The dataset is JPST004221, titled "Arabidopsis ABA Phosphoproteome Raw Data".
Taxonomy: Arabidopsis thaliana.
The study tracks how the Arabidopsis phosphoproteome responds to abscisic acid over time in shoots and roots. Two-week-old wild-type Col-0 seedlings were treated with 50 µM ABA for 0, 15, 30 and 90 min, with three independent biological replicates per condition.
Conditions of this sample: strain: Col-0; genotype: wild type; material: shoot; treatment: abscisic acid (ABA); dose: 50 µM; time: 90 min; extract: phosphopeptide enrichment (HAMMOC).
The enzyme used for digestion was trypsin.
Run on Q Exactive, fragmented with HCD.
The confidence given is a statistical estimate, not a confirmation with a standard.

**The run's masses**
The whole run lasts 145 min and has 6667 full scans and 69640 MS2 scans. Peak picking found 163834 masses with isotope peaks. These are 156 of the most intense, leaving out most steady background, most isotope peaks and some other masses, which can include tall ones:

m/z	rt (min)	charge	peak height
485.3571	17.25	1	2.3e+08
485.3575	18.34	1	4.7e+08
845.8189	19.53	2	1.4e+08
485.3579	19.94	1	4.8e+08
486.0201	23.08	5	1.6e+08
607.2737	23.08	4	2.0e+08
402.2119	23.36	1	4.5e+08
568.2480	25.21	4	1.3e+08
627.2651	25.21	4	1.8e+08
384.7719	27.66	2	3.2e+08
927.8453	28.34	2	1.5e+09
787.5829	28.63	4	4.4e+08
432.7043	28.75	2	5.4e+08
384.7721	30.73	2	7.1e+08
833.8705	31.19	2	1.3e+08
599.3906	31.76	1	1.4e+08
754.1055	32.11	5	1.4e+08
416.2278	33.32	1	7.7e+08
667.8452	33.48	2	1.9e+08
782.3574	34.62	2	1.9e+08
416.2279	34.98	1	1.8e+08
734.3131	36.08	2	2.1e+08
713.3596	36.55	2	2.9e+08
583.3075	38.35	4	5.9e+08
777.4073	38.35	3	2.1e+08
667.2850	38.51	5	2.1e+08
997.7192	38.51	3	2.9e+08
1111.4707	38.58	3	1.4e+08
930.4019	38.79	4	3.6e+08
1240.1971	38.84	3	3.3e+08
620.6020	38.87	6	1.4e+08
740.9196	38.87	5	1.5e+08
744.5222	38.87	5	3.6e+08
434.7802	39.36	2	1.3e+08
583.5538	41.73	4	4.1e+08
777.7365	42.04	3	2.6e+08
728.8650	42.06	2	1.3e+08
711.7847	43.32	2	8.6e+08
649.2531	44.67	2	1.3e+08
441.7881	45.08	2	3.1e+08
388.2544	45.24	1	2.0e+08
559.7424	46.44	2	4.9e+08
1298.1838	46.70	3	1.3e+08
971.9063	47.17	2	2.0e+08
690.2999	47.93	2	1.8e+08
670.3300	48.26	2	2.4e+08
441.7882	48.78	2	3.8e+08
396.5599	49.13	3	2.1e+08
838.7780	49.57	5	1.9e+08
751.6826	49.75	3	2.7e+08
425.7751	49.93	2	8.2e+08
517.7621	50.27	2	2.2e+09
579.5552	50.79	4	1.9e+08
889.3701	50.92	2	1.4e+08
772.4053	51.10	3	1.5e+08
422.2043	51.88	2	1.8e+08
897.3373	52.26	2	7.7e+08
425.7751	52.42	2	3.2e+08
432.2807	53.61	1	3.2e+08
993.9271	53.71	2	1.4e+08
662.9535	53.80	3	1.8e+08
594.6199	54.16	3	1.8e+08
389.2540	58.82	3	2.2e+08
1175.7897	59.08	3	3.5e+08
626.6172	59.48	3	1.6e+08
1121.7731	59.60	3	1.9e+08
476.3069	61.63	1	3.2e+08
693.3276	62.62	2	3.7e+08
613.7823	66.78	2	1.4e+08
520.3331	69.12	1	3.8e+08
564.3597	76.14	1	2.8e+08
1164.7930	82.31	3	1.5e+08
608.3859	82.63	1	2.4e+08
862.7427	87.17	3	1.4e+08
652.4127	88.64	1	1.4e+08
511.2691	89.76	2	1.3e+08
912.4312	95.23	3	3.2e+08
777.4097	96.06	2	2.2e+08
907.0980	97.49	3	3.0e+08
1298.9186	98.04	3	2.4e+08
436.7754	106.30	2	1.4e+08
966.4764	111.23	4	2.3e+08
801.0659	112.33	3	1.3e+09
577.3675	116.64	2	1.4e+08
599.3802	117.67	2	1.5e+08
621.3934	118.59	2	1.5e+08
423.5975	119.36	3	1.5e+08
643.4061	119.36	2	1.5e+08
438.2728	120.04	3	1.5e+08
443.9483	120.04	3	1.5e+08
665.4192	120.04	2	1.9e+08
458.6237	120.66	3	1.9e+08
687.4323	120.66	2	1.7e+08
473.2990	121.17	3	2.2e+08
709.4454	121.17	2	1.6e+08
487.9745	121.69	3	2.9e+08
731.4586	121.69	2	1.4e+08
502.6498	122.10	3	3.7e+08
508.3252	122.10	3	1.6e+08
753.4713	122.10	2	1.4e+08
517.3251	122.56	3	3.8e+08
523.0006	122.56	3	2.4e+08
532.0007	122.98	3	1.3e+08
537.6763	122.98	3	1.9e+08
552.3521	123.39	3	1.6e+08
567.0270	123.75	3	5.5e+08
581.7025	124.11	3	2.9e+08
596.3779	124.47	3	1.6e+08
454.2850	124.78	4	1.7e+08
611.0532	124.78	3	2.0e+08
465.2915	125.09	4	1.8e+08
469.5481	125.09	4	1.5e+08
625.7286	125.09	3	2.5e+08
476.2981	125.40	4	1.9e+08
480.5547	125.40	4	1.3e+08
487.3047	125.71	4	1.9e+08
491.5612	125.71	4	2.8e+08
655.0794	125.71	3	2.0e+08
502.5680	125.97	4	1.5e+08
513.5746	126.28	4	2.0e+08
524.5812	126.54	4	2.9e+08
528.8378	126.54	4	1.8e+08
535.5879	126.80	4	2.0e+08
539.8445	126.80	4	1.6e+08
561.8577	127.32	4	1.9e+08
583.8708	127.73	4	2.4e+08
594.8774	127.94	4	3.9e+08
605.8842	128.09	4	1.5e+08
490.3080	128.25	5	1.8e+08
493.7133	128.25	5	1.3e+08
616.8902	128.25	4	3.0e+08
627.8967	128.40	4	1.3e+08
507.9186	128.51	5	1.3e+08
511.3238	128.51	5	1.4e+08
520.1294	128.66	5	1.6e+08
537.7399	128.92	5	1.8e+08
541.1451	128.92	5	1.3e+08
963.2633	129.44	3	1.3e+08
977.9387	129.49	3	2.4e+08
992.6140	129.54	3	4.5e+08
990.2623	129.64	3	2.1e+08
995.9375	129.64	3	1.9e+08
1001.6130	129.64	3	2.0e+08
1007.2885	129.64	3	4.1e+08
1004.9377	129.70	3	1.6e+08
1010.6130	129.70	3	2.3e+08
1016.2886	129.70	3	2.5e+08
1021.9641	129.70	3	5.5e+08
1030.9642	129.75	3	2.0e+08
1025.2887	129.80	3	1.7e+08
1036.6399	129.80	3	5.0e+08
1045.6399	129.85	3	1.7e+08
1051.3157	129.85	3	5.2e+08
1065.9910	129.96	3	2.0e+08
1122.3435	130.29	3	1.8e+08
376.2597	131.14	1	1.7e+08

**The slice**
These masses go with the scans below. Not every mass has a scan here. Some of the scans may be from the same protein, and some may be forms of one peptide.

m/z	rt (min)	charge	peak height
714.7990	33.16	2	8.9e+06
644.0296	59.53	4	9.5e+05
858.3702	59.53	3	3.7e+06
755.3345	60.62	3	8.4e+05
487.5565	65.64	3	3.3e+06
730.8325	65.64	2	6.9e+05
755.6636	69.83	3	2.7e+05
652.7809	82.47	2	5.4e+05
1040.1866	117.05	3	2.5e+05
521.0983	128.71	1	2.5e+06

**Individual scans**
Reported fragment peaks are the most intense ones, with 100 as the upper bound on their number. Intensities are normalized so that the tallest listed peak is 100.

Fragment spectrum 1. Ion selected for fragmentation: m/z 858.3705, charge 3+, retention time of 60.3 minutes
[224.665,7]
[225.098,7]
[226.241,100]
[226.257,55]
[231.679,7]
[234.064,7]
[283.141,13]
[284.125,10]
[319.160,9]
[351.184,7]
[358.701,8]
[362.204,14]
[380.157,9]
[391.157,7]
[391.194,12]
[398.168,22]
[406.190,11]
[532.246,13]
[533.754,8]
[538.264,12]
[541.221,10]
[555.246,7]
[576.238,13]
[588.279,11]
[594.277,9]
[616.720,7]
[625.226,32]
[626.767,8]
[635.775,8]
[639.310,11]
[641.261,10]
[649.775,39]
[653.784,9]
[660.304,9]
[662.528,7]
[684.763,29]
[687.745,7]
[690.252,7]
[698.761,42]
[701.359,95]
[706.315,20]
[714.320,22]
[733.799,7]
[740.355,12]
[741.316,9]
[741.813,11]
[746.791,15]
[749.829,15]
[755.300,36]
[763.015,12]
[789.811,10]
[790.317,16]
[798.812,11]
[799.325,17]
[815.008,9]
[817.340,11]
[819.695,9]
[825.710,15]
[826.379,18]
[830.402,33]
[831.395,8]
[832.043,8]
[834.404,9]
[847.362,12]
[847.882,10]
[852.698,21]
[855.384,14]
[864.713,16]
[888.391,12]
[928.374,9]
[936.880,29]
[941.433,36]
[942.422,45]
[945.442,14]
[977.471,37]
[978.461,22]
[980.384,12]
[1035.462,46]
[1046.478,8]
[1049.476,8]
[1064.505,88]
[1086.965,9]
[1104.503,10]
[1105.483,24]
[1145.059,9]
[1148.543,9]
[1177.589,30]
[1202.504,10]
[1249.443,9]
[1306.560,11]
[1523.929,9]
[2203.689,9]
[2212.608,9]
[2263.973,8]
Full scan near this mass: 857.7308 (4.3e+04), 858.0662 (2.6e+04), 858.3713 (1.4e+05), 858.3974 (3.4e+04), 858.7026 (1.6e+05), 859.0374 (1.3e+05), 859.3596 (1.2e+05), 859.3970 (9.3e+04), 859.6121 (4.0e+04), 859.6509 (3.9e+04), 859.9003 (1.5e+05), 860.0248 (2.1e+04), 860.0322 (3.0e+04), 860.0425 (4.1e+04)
Ion assignments: y6 = 701.36, y9 = 1064.51, b11 2+ = 698.76, b11-H3PO4 2+ = 649.78, y8 = 977.47, b12 2+ = 755.30, y7 = 830.40, b5 = 625.23, y10 = 1177.59, b15 2+ = 936.88, parent-NH3 3+ = 852.70, b12-H3PO4 2+ = 706.32, b13-NH3 2+ = 790.32, b12-NH3 2+ = 746.79, parent-H3PO4 3+ = 825.71, b13-H3PO4 2+ = 749.83, y3 = 362.20, b10-H3PO4 2+ = 576.24, b13 2+ = 798.81, b13-H2O 2+ = 789.81, b10 = 1249.44, b15-NH3 2+ = 928.37, y9-H2O = 1046.48, y19 = 2263.97, y6 2+ = 351.18, b11-NH3 2+ = 690.25, b10-NH3 2+ = 616.72
Best match: T(+79.97)KNSNHDENEFISFEPNQNTK
Reliability: 80%
Close rivals: TKNS(+79.97)NHDENEFISFEPNQNTK (confidence 10%)
Positional isomers that this scan does not fully resolve.
Protein: Protein arginine N-methyltransferase 1.1 (PRMT11, Q9SU94)

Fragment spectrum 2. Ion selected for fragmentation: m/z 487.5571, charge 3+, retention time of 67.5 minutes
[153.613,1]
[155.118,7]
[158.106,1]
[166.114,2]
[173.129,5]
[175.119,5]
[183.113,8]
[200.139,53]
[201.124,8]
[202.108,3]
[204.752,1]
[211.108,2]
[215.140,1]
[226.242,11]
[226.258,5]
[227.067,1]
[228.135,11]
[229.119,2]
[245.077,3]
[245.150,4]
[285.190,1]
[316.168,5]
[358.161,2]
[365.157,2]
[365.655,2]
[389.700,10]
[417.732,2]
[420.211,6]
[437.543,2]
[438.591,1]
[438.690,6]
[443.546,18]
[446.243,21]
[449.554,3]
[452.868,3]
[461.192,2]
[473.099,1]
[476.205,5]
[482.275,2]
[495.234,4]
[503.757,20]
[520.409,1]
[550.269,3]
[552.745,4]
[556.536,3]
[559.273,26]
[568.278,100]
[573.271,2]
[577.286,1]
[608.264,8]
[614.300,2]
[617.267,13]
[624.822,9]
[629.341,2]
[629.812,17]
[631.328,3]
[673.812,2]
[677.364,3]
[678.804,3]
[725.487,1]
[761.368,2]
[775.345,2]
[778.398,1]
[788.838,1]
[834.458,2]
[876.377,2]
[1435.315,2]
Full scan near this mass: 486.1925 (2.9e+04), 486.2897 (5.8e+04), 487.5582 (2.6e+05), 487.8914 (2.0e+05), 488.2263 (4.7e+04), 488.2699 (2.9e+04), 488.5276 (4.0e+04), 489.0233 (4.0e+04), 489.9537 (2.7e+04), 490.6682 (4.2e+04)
Ion assignments: y10-H3PO4 2+ = 568.28, a2 = 200.14, y8-H3PO4 2+ = 446.24, y9-H3PO4 2+ = 503.76, y10 2+ = 617.27, b2 = 228.14, y7-H3PO4 2+ = 389.70, y11-H3PO4 2+ = 624.82, y10-H2O 2+ = 608.26, int(DI-CO) = 201.12, y7 2+ = 438.69, y1 = 175.12, y6-H3PO4 2+ = 316.17, y9 2+ = 552.75, y8 2+ = 495.23, y6-H3PO4 = 631.33, int(ED) = 245.08, b2-NH3 = 211.11, int(DI) = 229.12, int(IED) = 358.16, y2 2+ = 166.11, y11 2+ = 673.81, y7 = 876.38, y6 2+ = 365.16, int(ED-H2O) = 227.07, y7-H3PO4 = 778.40
Best match: NIEDIFS(+79.97)SGSRR
Reliability: 45%
Close rivals: NIEDIFSS(+79.97)GSRR (confidence 30%); NIEDIFSSGS(+79.97)RR (confidence 25%)
Positional isomers that this scan does not fully resolve.
Protein: ABC transporter G family member 36 (ABCG36, Q9XIE2)

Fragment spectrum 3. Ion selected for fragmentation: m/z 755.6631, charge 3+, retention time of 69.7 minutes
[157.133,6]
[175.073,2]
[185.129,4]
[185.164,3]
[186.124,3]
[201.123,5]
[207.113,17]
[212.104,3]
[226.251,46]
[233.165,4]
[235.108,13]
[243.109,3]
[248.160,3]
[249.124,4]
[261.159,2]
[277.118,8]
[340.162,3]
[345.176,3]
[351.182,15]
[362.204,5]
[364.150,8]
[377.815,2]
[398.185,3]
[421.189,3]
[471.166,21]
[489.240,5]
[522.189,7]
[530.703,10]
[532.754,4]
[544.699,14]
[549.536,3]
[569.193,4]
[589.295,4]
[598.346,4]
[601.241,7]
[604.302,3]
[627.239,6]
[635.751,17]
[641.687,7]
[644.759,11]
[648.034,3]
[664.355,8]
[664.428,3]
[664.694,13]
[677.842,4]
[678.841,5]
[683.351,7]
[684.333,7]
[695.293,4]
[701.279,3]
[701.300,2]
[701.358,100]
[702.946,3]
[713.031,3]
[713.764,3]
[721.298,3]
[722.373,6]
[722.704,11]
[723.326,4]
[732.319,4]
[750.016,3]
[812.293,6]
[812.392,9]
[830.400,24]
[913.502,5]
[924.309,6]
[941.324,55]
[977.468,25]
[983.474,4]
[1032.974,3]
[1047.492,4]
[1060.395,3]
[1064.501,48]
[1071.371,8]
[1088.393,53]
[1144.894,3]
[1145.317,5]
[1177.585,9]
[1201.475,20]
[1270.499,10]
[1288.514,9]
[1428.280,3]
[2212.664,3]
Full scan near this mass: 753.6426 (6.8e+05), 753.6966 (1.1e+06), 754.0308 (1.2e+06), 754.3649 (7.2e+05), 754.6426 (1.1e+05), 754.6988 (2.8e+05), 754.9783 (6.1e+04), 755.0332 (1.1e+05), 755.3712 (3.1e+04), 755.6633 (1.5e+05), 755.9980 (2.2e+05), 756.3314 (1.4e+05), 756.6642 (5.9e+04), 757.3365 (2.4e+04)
Ion assignments: y6 = 701.36, b8 = 941.32, b9 = 1088.39, y9 = 1064.50, y8 = 977.47, y7 = 830.40, b8 2+ = 471.17, b10 = 1201.48, int(SF-CO) = 207.11, b11-H2O 2+ = 635.75, y6 2+ = 351.18, b9 2+ = 544.70, int(SF) = 235.11, b11 2+ = 644.76, b11-H2O = 1270.50, y7-H2O = 812.39, b11 = 1288.51, y10 = 1177.59, int(SFE) = 364.15, b9-NH3 = 1071.37, int(EF) = 277.12, b10 2+ = 601.24, y6-NH3 = 684.33, y6-H2O = 683.35, int(IS) = 201.12, y3 = 362.20, y8 2+ = 489.24, int(FI-CO) = 233.17, int(EF-CO) = 249.12, y9 2+ = 532.75, y10 2+ = 589.30, b5 = 569.19, a9 = 1060.40, int(PN) = 212.10, y3-NH3 = 345.18, int(NQ) = 243.11, int(PNQ) = 340.16, y5 = 604.30, y2 = 248.16, int(FI) = 261.16
Best match: NSN(+0.98)HDENEFISFEPNQNTK
Reliability: 50%
Close rivals: N(+0.98)SNHDENEFISFEPNQNTK (confidence 45%)
Positional isomers that this scan does not fully resolve.
Protein: Protein arginine N-methyltransferase 1.1 (PRMT11, Q9SU94)

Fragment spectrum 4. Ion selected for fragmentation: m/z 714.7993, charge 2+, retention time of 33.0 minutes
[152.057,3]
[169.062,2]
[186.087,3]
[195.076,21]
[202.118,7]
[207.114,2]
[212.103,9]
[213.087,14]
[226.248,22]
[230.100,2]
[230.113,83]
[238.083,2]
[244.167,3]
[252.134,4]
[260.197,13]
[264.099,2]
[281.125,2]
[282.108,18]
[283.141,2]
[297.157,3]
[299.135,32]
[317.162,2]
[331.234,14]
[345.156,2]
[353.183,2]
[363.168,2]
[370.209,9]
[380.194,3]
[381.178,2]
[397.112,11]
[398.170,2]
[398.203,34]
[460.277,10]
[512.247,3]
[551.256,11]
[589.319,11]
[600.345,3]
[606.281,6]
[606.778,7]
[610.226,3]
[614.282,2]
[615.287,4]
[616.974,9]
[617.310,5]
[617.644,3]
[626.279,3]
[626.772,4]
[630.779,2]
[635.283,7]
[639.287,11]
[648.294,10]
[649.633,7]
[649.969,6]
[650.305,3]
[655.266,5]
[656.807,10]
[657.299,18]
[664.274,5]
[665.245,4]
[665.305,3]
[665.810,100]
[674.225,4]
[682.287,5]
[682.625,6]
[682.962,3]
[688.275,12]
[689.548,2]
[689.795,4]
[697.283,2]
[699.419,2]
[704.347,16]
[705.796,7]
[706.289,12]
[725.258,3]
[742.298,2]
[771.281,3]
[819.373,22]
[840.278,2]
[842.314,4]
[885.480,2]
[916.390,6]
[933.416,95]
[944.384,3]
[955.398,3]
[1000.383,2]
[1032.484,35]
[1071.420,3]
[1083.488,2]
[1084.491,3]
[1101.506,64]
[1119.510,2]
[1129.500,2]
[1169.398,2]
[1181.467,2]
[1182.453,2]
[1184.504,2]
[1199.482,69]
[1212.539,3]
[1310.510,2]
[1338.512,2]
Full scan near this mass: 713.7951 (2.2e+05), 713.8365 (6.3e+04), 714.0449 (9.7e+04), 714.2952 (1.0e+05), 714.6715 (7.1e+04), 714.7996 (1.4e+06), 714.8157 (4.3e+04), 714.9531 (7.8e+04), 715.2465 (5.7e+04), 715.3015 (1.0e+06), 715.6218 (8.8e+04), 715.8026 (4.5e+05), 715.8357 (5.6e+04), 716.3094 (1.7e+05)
Ion assignments: parent-H3PO4 2+ = 665.81, y8 = 933.42, b2 = 230.11, y10 = 1199.48, y10-H3PO4 = 1101.51, y9 = 1032.48, b4-H3PO4 = 398.20, b3-H3PO4 = 299.14, y7 = 819.37, y6 = 704.35, y3 = 331.23, b2-NH3 = 213.09, y2 = 260.20, parent-NH3 2+ = 706.29, y5 = 589.32, b3 = 397.11, y10-H3PO4 2+ = 551.26, y4 = 460.28, b2-H2O = 212.10, parent-H2O 2+ = 705.80, a2 = 202.12, y8-NH3 = 916.39, y11 2+ = 664.27, y11-H2O 2+ = 655.27, y11-H3PO4 2+ = 615.29, b10-H3PO4 = 1071.42, b5-H3PO4 = 512.25, b5 = 610.23, y10-H2O = 1181.47, b11-H3PO4 = 1184.50, y10-NH3 = 1182.45, b7-H3PO4 = 742.30, b10 = 1169.40, b7 = 840.28, b9-H3PO4 = 1000.38, y11-NH3 = 1310.51
Best match: TQS(+79.97)VNDDEEALK
Reliability: 99%
Close rivals: n/a
Protein: ABC transporter G family member 36 (ABCG36, Q9XIE2)

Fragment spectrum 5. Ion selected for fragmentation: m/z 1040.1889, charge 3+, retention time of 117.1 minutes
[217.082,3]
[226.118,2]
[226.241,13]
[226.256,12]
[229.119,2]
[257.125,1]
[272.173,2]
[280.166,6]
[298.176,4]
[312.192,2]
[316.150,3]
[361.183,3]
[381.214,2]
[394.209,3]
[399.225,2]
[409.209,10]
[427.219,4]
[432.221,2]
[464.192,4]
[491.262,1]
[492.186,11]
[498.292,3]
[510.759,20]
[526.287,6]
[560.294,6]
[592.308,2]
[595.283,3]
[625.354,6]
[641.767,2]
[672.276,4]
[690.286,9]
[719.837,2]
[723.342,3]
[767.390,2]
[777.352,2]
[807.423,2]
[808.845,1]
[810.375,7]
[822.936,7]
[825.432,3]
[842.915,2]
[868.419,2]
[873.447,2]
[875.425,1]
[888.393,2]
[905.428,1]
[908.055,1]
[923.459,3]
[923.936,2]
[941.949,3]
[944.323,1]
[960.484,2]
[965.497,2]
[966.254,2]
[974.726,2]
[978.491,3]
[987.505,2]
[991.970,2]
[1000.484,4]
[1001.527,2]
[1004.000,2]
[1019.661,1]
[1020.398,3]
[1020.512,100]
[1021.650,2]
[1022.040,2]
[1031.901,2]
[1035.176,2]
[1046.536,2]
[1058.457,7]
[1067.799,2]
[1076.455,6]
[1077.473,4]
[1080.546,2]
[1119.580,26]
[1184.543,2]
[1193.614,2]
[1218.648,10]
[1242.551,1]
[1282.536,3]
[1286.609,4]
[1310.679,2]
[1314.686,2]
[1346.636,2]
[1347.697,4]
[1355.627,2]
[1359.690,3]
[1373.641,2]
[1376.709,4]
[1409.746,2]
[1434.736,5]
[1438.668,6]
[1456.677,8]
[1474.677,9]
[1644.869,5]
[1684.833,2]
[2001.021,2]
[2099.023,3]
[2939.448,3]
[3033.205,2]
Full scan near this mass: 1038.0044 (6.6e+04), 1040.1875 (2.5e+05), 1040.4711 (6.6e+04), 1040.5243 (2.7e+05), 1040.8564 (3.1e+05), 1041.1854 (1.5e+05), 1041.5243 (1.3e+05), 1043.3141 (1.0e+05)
Ion assignments: y9 = 1020.51, y10 = 1119.58, y9 2+ = 510.76, b4 = 492.19, y11 = 1218.65, b6 = 690.29, b14 = 1474.68, b14-H2O = 1456.68, y15 2+ = 822.94, b10-H2O = 1058.46, y7 = 810.38, int(PLS-H2O) = 280.17, int(PLSEV) = 526.29, y10 2+ = 560.29, int(PLSEVV) = 625.35, b10 = 1076.46, y13 = 1434.74, y15 = 1644.87, int(PLSE) = 427.22, b12 = 1286.61, b6-H2O = 672.28, int(PLS) = 298.18, b14-H3PO4 = 1376.71, a4 = 464.19, y12 = 1347.70, y8 = 923.46, b4-H3PO4 = 394.21, y5 = 595.28, y6 = 723.34, int(SE) = 217.08, b10-H3PO4 = 978.49, b20 = 2099.02, y3 = 361.18, int(SEV) = 316.15, b13 = 1373.64, b13-H2O = 1355.63, b8 = 888.39, b16 = 1684.83, y19 2+ = 1022.04, int(STPL) = 399.23, b6-H3PO4 = 592.31, y4 = 432.22, y16 2+ = 873.45, int(EV) = 229.12, int(LPT) = 312.19, b5-H3PO4 = 491.26
Best match: NS(+79.97)PLPTPTSTPLSTPLSEVVPLSQYAADR
Reliability: 99%
Close rivals: n/a
Protein: RING-H2 finger protein ATL67 (ATL67, O82353)

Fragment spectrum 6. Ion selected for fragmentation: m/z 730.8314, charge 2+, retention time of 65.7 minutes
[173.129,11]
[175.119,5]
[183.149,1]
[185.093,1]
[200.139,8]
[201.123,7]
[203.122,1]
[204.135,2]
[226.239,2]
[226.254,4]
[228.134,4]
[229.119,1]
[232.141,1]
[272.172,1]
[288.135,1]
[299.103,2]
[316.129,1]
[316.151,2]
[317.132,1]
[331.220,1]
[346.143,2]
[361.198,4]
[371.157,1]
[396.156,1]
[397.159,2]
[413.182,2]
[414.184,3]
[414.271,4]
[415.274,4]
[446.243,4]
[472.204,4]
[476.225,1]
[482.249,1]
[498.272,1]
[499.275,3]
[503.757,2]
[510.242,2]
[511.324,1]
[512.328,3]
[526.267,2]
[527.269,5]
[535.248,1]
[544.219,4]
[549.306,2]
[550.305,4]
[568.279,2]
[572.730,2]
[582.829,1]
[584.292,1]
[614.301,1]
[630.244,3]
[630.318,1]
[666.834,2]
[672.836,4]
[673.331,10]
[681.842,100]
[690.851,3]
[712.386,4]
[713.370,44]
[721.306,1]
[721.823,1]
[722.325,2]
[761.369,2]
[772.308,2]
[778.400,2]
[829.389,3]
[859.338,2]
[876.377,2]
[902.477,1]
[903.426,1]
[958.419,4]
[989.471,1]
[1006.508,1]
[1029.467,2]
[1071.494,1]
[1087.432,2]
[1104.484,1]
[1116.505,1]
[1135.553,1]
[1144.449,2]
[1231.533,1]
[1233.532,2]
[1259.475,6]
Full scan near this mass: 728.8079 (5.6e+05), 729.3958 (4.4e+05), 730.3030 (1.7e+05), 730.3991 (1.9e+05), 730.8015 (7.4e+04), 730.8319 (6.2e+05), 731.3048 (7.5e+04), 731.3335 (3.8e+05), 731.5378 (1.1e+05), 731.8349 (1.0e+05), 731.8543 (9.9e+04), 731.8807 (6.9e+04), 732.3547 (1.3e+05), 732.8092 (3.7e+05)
Ion assignments: parent-H3PO4 2+ = 681.84, a2 = 200.14, int(DI-CO) = 201.12, y1 = 175.12, y8-H3PO4 2+ = 446.24, b2 = 228.13, b4 = 472.20, y7-NH3 = 859.34, y9-H3PO4 2+ = 503.76, y7 = 876.38, y10-H3PO4 2+ = 568.28, y7-H3PO4 = 778.40, parent-NH3 2+ = 722.33, y10 = 1233.53, parent-H2O 2+ = 721.82, int(DI) = 229.12, y9-H3PO4 = 1006.51, y10-H3PO4 = 1135.55, y2 = 331.22, y9 = 1104.48
Best match: NIEDIFSSGS(+79.97)RR
Reliability: 50%
Close rivals: NIEDIFSS(+79.97)GSRR (confidence 25%); NIEDIFS(+79.97)SGSRR (confidence 20%)
Positional isomers that this scan does not fully resolve.
Protein: ABC transporter G family member 36 (ABCG36, Q9XIE2)

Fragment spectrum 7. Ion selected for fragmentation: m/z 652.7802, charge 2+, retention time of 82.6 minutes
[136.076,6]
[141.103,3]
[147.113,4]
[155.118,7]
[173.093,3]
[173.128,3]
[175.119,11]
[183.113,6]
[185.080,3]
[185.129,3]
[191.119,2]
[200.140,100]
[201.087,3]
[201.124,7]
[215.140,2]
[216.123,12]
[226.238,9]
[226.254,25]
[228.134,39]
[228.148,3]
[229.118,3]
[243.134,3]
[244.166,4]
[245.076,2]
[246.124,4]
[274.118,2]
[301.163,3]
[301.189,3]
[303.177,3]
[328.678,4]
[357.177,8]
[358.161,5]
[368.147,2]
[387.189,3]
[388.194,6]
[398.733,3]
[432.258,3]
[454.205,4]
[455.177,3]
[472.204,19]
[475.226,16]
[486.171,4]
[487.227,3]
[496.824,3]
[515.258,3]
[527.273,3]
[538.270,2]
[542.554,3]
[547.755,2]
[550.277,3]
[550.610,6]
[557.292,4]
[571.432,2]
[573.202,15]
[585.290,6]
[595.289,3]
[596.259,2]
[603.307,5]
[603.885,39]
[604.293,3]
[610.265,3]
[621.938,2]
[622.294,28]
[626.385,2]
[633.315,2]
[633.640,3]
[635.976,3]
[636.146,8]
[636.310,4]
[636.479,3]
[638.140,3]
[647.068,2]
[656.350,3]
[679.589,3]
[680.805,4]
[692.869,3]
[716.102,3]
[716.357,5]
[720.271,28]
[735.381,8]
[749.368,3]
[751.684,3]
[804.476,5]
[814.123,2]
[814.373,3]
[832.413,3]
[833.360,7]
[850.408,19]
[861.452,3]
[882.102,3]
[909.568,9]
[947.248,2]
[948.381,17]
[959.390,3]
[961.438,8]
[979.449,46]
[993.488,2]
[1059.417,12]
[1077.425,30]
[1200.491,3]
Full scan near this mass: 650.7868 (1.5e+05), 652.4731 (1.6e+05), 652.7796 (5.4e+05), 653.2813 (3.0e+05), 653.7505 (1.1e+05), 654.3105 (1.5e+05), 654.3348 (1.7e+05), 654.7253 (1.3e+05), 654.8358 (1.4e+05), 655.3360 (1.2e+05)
Ion assignments: a2 = 200.14, y9-H3PO4 = 979.45, b2 = 228.13, y9 = 1077.43, y6-H3PO4 = 622.29, y6 = 720.27, y8-H3PO4 = 850.41, b4 = 472.20, y8 = 948.38, y5-H3PO4 = 475.23, y5 = 573.20, y9-H2O = 1059.42, y1 = 175.12, b3 = 357.18, y7-H3PO4 = 735.38, y7 = 833.36, int(DI-CO) = 201.12, b5 = 585.29, y4-H3PO4 = 388.19, int(IED) = 358.16, y4 = 486.17, a5 = 557.29, y3-H3PO4 = 301.16, int(DI) = 229.12, int(IE) = 243.13, b4-NH3 = 455.18, int(IE-CO) = 215.14, int(ED) = 245.08
Best match: NIEDIFSSGS(+79.97)R
Reliability: 85%
Close rivals: NIEDIFSS(+79.97)GSR (confidence 15%)
Positional isomers that this scan does not fully resolve.
Protein: ABC transporter G family member 36 (ABCG36, Q9XIE2)

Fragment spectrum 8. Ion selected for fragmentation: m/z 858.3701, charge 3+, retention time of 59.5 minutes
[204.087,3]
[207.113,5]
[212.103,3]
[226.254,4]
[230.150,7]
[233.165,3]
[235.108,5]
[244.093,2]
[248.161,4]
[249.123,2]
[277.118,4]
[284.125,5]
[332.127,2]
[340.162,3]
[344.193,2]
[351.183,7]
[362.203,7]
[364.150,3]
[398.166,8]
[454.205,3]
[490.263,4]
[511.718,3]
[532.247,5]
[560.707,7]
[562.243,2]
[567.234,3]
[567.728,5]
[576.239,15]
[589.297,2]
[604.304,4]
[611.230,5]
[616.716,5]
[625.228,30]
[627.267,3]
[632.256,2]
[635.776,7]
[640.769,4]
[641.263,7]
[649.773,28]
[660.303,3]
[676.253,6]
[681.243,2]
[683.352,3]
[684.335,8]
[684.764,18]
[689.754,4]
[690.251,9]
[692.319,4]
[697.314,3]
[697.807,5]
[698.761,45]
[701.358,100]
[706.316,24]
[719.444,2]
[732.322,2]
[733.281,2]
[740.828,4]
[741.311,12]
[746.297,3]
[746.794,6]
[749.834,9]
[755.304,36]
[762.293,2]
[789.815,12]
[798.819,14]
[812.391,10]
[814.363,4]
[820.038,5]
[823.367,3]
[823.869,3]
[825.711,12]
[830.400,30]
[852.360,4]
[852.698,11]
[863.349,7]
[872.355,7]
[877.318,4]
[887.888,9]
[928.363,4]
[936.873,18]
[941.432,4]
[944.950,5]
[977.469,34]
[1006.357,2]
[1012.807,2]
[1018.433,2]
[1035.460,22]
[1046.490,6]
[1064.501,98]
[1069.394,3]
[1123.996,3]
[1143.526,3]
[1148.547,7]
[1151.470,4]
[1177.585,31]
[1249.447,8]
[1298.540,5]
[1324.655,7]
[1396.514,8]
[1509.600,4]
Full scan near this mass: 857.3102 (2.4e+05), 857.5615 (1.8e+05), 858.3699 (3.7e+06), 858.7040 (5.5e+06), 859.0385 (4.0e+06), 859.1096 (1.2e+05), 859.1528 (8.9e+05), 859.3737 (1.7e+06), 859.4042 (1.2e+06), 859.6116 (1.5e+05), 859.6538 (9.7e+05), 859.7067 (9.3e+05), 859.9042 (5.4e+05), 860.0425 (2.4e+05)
Ion assignments: y6 = 701.36, y9 = 1064.50, b11 2+ = 698.76, b12 2+ = 755.30, y8 = 977.47, y10 = 1177.59, b5 = 625.23, y7 = 830.40, b11-H3PO4 2+ = 649.77, b12-H3PO4 2+ = 706.32, b15 2+ = 936.87, b10-H3PO4 2+ = 576.24, b13 2+ = 798.82, b13-H2O 2+ = 789.82, parent-H3PO4 3+ = 825.71, parent-NH3 3+ = 852.70, y7-H2O = 812.39, b13-H3PO4 2+ = 749.83, b11-NH3 2+ = 690.25, b15-H3PO4 2+ = 887.89, b11 = 1396.51, y6-NH3 = 684.34, b10 = 1249.45, y11 = 1324.66, b14 2+ = 872.36, b9 2+ = 560.71, y6 2+ = 351.18, y3 = 362.20, b14-H2O 2+ = 863.35, b2 = 230.15, b12-NH3 2+ = 746.79, y9-H2O = 1046.49, b4-H3PO4 2+ = 207.11, b11-H3PO4 = 1298.54, int(SF) = 235.11, b10-NH3 2+ = 616.72, b12 = 1509.60, b11-H2O 2+ = 689.75, parent-H2O 3+ = 852.36, y5 = 604.30, int(EF) = 277.12, b7 = 877.32, b15-NH3 2+ = 928.36, y4 = 490.26, y2 = 248.16, b10-H3PO4 = 1151.47, int(PN) = 212.10, int(SFE) = 364.15, b14-H3PO4 2+ iso1 = 823.87, int(PNQ) = 340.16, b9-H3PO4 2+ = 511.72, int(PNQN) = 454.21, b12-H2O 2+ = 746.30, y6-H2O = 683.35, b14-H3PO4 2+ = 823.37, b6 = 762.29, b8 = 1006.36, y10 2+ = 589.30, int(EN) = 244.09, b3 = 344.19, int(EF-CO) = 249.12
Best match: TKNS(+79.97)NHDENEFISFEPNQNTK
Reliability: 98%
Close rivals: n/a
Protein: Protein arginine N-methyltransferase 1.1 (PRMT11, Q9SU94)

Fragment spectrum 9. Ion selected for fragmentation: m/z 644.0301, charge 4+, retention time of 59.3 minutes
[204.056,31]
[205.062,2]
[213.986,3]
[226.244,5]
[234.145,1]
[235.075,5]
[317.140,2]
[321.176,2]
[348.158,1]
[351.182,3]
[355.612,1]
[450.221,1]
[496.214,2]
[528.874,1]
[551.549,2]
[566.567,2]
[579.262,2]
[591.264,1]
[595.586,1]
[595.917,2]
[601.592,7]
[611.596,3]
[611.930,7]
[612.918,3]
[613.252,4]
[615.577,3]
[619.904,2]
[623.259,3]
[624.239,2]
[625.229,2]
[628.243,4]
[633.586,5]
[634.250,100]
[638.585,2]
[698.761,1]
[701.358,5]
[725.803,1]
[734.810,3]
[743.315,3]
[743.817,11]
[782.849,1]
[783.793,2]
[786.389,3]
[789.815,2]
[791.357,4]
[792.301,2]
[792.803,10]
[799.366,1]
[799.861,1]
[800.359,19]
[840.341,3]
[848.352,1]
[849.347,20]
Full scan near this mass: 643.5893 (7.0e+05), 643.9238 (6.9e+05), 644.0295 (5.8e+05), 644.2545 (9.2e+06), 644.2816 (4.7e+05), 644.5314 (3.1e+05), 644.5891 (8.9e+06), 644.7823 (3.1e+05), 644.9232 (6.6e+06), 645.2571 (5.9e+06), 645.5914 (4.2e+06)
Ion assignments: y6 = 701.36, y6 2+ = 351.18, b13-H2O 2+ = 789.82, b5 = 625.23, b11 2+ = 698.76
Best match: TKNS(+79.97)NHDENEFISFEPNQNTK
Reliability: 25%
Close rivals: T(+79.97)KNSNHDENEFISFEPNQNTK (confidence 20%); TKNSNHDENEFIS(+79.97)FEPNQNTK (confidence 15%); another sequence or form (confidence 40%)
Positional isomers that this scan does not fully resolve.
Protein: Protein arginine N-methyltransferase 1.1 (PRMT11, Q9SU94), if the peptide is right

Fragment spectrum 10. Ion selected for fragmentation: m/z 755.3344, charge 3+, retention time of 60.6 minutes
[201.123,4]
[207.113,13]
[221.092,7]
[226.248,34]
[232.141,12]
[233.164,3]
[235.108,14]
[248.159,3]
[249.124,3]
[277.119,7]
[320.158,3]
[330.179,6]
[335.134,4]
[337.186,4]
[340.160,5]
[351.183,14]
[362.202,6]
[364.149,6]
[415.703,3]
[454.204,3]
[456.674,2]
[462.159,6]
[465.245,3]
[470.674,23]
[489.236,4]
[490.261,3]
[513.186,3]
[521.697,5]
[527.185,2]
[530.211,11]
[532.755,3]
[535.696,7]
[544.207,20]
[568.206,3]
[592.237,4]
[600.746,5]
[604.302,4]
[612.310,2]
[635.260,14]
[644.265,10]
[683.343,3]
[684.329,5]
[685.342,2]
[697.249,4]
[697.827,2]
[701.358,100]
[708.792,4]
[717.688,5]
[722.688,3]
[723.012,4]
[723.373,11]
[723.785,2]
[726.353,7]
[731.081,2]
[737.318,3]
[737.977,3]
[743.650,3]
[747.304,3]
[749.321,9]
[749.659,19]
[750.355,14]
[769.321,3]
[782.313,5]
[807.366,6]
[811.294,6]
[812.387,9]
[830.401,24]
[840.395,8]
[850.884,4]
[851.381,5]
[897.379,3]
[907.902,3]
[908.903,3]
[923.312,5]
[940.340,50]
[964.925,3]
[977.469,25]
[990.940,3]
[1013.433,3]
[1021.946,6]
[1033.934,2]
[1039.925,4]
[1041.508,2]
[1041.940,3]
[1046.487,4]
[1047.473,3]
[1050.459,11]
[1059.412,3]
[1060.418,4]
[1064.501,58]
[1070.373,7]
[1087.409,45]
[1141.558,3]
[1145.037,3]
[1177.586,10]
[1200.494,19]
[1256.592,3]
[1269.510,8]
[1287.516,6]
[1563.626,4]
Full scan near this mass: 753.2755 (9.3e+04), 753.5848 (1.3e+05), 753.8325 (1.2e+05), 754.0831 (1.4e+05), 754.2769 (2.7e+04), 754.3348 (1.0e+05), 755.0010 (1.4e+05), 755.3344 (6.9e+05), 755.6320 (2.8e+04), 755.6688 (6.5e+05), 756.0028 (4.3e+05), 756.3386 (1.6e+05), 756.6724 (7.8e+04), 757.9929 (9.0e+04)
Against scan 8, this peptide measures about 309.11 Da lighter. Shared peaks include that scan's y4, y5, y6, y6 2+, y7, y8, y9 and y10. Moved by the same mass, divided by the ion's charge: scan 8's b7 to 568.21 (b5 here), b8 to 697.25 (b6 here), b10 to 940.34 (b8 here), b11 to 1087.41 (b9 here), b11 2+ to 544.21 (b9 2+ here).
Ion assignments: y6 = 701.36, y9 = 1064.50, b8 = 940.34, b9 = 1087.41, y8 = 977.47, y7 = 830.40, b8 2+ = 470.67, b9 2+ = 544.21, parent-NH3 3+ = 749.66, b10 = 1200.49, b11-H2O 2+ = 635.26, y6 2+ = 351.18, int(SF) = 235.11, int(SF-CO) = 207.11, y10 = 1177.59, b11 2+ = 644.27, y7-H2O = 812.39, parent-H2O 3+ = 749.32, y14-NH3 2+ = 840.40, b11-H2O = 1269.51, int(EF) = 277.12, b9-NH3 = 1070.37, b9-NH3 2+ = 535.70, y3 = 362.20, int(SFE) = 364.15, b8-NH3 2+ = 462.16, b7 = 811.29, b11 = 1287.52, b10 2+ = 600.75, b8-NH3 = 923.31, y6-NH3 = 684.33, int(PNQ) = 340.16, b13 2+ = 782.31, y5 = 604.30, y9-H2O = 1046.49, y8 2+ = 489.24, int(IS) = 201.12, b12-H2O 2+ = 708.79, b13 = 1563.63, b6 = 697.25, b10-NH3 2+ = 592.24, y2 = 248.16, int(EF-CO) = 249.12, y9-NH3 = 1047.47, y6-H2O = 683.34, y9 2+ = 532.76, y7 2+ = 415.70, int(PNQN) = 454.20, y4 = 490.26, b5 = 568.21, a9 = 1059.41
Best match: NSNHDENEFISFEPNQNTK
Reliability: 99%
Close rivals: n/a
Protein: Protein arginine N-methyltransferase 1.1 (PRMT11, Q9SU94)

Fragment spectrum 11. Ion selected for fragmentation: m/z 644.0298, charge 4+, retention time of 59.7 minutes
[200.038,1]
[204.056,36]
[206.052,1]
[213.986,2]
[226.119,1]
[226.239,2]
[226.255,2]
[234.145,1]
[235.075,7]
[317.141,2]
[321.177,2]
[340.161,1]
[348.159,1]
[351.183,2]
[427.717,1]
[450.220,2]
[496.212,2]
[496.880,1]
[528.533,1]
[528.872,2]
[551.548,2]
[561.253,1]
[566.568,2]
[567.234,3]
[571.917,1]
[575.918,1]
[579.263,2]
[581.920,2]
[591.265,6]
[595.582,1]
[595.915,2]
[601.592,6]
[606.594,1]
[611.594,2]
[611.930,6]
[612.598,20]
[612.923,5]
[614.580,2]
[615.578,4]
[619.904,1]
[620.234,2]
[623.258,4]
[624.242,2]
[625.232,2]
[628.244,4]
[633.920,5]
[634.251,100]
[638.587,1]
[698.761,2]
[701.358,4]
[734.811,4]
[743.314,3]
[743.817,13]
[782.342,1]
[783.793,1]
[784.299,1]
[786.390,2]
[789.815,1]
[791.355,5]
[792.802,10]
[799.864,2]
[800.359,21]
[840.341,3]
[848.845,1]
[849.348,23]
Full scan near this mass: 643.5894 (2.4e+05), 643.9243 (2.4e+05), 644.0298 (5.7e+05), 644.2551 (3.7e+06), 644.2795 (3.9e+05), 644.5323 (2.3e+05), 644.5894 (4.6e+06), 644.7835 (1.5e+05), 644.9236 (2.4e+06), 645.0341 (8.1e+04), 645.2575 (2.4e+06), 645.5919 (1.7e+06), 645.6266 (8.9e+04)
Ion assignments: y6 = 701.36, y6 2+ = 351.18, b11 2+ = 698.76, b5 = 625.23, b13-H2O 2+ = 789.82
Best match: T(+79.97)KNSNHDENEFISFEPNQNTK
Reliability: 25%
Close rivals: TKNS(+79.97)NHDENEFISFEPNQNTK (confidence 20%); TKNSNHDENEFIS(+79.97)FEPNQNTK (confidence 15%); another sequence or form (confidence 40%)
Positional isomers that this scan does not fully resolve.
Protein: Protein arginine N-methyltransferase 1.1 (PRMT11, Q9SU94), if the peptide is right

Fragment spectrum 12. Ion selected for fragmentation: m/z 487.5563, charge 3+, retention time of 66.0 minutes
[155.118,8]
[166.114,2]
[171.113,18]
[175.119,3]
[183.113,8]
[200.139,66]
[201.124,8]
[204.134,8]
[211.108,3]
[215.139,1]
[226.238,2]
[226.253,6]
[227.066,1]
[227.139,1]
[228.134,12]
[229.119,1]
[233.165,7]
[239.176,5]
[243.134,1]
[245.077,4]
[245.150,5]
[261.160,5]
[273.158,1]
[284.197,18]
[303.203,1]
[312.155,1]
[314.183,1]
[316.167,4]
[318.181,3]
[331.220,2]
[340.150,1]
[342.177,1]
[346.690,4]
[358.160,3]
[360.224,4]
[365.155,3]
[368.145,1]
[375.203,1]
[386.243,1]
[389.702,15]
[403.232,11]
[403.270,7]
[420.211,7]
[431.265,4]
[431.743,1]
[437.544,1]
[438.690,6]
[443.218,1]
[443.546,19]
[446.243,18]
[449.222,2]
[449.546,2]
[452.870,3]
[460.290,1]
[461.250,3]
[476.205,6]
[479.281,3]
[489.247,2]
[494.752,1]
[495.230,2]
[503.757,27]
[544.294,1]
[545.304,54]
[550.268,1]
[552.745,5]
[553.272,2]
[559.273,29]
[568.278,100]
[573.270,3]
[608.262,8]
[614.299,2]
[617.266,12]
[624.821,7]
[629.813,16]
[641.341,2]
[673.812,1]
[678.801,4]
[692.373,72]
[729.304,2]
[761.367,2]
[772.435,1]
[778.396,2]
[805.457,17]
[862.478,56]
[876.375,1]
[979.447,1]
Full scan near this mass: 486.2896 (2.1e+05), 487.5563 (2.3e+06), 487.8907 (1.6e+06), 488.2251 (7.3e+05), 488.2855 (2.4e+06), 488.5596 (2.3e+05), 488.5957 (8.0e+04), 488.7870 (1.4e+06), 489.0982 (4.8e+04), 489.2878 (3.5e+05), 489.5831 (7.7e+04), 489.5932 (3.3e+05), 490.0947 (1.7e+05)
Ion assignments: y10-H3PO4 2+ = 568.28, a2 = 200.14, y9-H3PO4 2+ = 503.76, y8-H3PO4 2+ = 446.24, y7-H3PO4 2+ = 389.70, y10 2+ = 617.27, b2 = 228.13, y10-H2O 2+ = 608.26, y11-H3PO4 2+ = 624.82, y7 2+ = 438.69, y9 2+ = 552.75, y6-H3PO4 2+ = 316.17, y1 = 175.12, b2-NH3 = 211.11, int(IED) = 358.16, y6 2+ = 365.16, y6 = 729.30, y8 2+ = 495.23, y7-H3PO4 = 778.40, y2 = 331.22, y2 2+ = 166.11, y11 2+ = 673.81, b3-NH3 = 340.15, y7 = 876.38, y5-H3PO4 = 544.29
Best match: NIEDIFSSGS(+79.97)RR
Reliability: 35%
Close rivals: NIEDIFS(+79.97)SGSRR (confidence 35%); NIEDIFSS(+79.97)GSRR (confidence 30%)
Positional isomers that this scan does not fully resolve.
Protein: ABC transporter G family member 36 (ABCG36, Q9XIE2)

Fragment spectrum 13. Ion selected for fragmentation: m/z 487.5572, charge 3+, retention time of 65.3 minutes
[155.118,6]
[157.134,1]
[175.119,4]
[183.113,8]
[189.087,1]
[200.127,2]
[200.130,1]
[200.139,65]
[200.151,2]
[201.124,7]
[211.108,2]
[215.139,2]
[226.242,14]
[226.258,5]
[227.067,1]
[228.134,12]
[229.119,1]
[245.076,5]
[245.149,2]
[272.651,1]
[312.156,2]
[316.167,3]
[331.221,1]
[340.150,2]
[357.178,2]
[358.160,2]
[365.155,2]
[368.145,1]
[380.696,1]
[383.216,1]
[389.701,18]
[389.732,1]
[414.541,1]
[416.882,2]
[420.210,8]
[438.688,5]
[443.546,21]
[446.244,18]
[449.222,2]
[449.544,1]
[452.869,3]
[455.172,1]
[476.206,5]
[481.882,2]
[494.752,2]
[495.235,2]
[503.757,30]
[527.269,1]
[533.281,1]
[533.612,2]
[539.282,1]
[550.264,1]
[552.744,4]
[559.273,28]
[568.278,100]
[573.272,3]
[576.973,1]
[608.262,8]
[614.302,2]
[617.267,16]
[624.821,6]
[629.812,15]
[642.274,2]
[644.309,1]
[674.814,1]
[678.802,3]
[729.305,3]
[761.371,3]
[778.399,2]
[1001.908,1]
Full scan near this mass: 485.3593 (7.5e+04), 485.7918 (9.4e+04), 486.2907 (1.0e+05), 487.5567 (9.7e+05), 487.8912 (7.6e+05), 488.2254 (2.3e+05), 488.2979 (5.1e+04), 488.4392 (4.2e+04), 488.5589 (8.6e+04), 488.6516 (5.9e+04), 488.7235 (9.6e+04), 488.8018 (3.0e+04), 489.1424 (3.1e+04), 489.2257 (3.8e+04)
Relative to scan 7, this peptide measures about 156.10 Da heavier. Recurring here: scan 7's b2, b3 and y1. Shifted by that mass: that scan's y4 to 642.27 (y5 here), y5 to 729.31 (y6 here).
Ion assignments: y10-H3PO4 2+ = 568.28, a2 = 200.14, y9-H3PO4 2+ = 503.76, y8-H3PO4 2+ = 446.24, y7-H3PO4 2+ = 389.70, y10 2+ = 617.27, b2 = 228.13, y10-H2O 2+ = 608.26, int(DI-CO) = 201.12, y11-H3PO4 2+ = 624.82, int(ED) = 245.08, y7 2+ = 438.69, y9 2+ = 552.74, y1 = 175.12, y6-H3PO4 2+ = 316.17, y6 = 729.31, y8 2+ = 495.24, y6 2+ = 365.16, int(IED) = 358.16, b2-NH3 = 211.11, y7-H3PO4 = 778.40, b3-NH3 = 340.15, b3 = 357.18, parent-NH3 3+ = 481.88, y5 = 642.27, int(DI) = 229.12, y2 = 331.22, int(ED-H2O) = 227.07, y11 3+ = 449.54, y5-H3PO4 2+ = 272.65, b4-NH3 = 455.17
Best match: NIEDIFSS(+79.97)GSRR
Reliability: 60%
Close rivals: NIEDIFSSGS(+79.97)RR (confidence 35%)
Positional isomers that this scan does not fully resolve.
Protein: ABC transporter G family member 36 (ABCG36, Q9XIE2)

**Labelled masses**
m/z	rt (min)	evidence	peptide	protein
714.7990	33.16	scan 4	TQS(+79.97)VNDDEEALK	ABCG36
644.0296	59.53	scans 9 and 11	T(+79.97)KNSNHDENEFISFEPNQNTK (only a guess)	PRMT11, if the peptide is right
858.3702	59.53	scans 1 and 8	TKNS(+79.97)NHDENEFISFEPNQNTK	PRMT11
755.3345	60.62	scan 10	NSNHDENEFISFEPNQNTK	PRMT11
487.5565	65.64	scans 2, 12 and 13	NIEDIFSS(+79.97)GSRR (site uncertain)	ABCG36
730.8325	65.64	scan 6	NIEDIFSSGS(+79.97)RR (site uncertain)	ABCG36
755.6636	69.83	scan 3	NSN(+0.98)HDENEFISFEPNQNTK (site uncertain)	PRMT11
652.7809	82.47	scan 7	NIEDIFSSGS(+79.97)R (site uncertain)	ABCG36
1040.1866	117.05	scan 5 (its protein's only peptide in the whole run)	NS(+79.97)PLPTPTSTPLSTPLSEVVPLSQYAADR	ATL67 (rests on one peptide)
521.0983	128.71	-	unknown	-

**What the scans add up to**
- Scans 1, 3, 8 and 10: 2 peptides of Protein arginine N-methyltransferase 1.1 (PRMT11, Q9SU94). These scans cover residues 2-22 of its 390 residues. Scans 9 and 11 may belong here too.
- Scans 2, 4, 6, 7, 12 and 13: 3 peptides of ABC transporter G family member 36 (ABCG36, Q9XIE2). These scans cover residues 31-54 of its 1469 residues.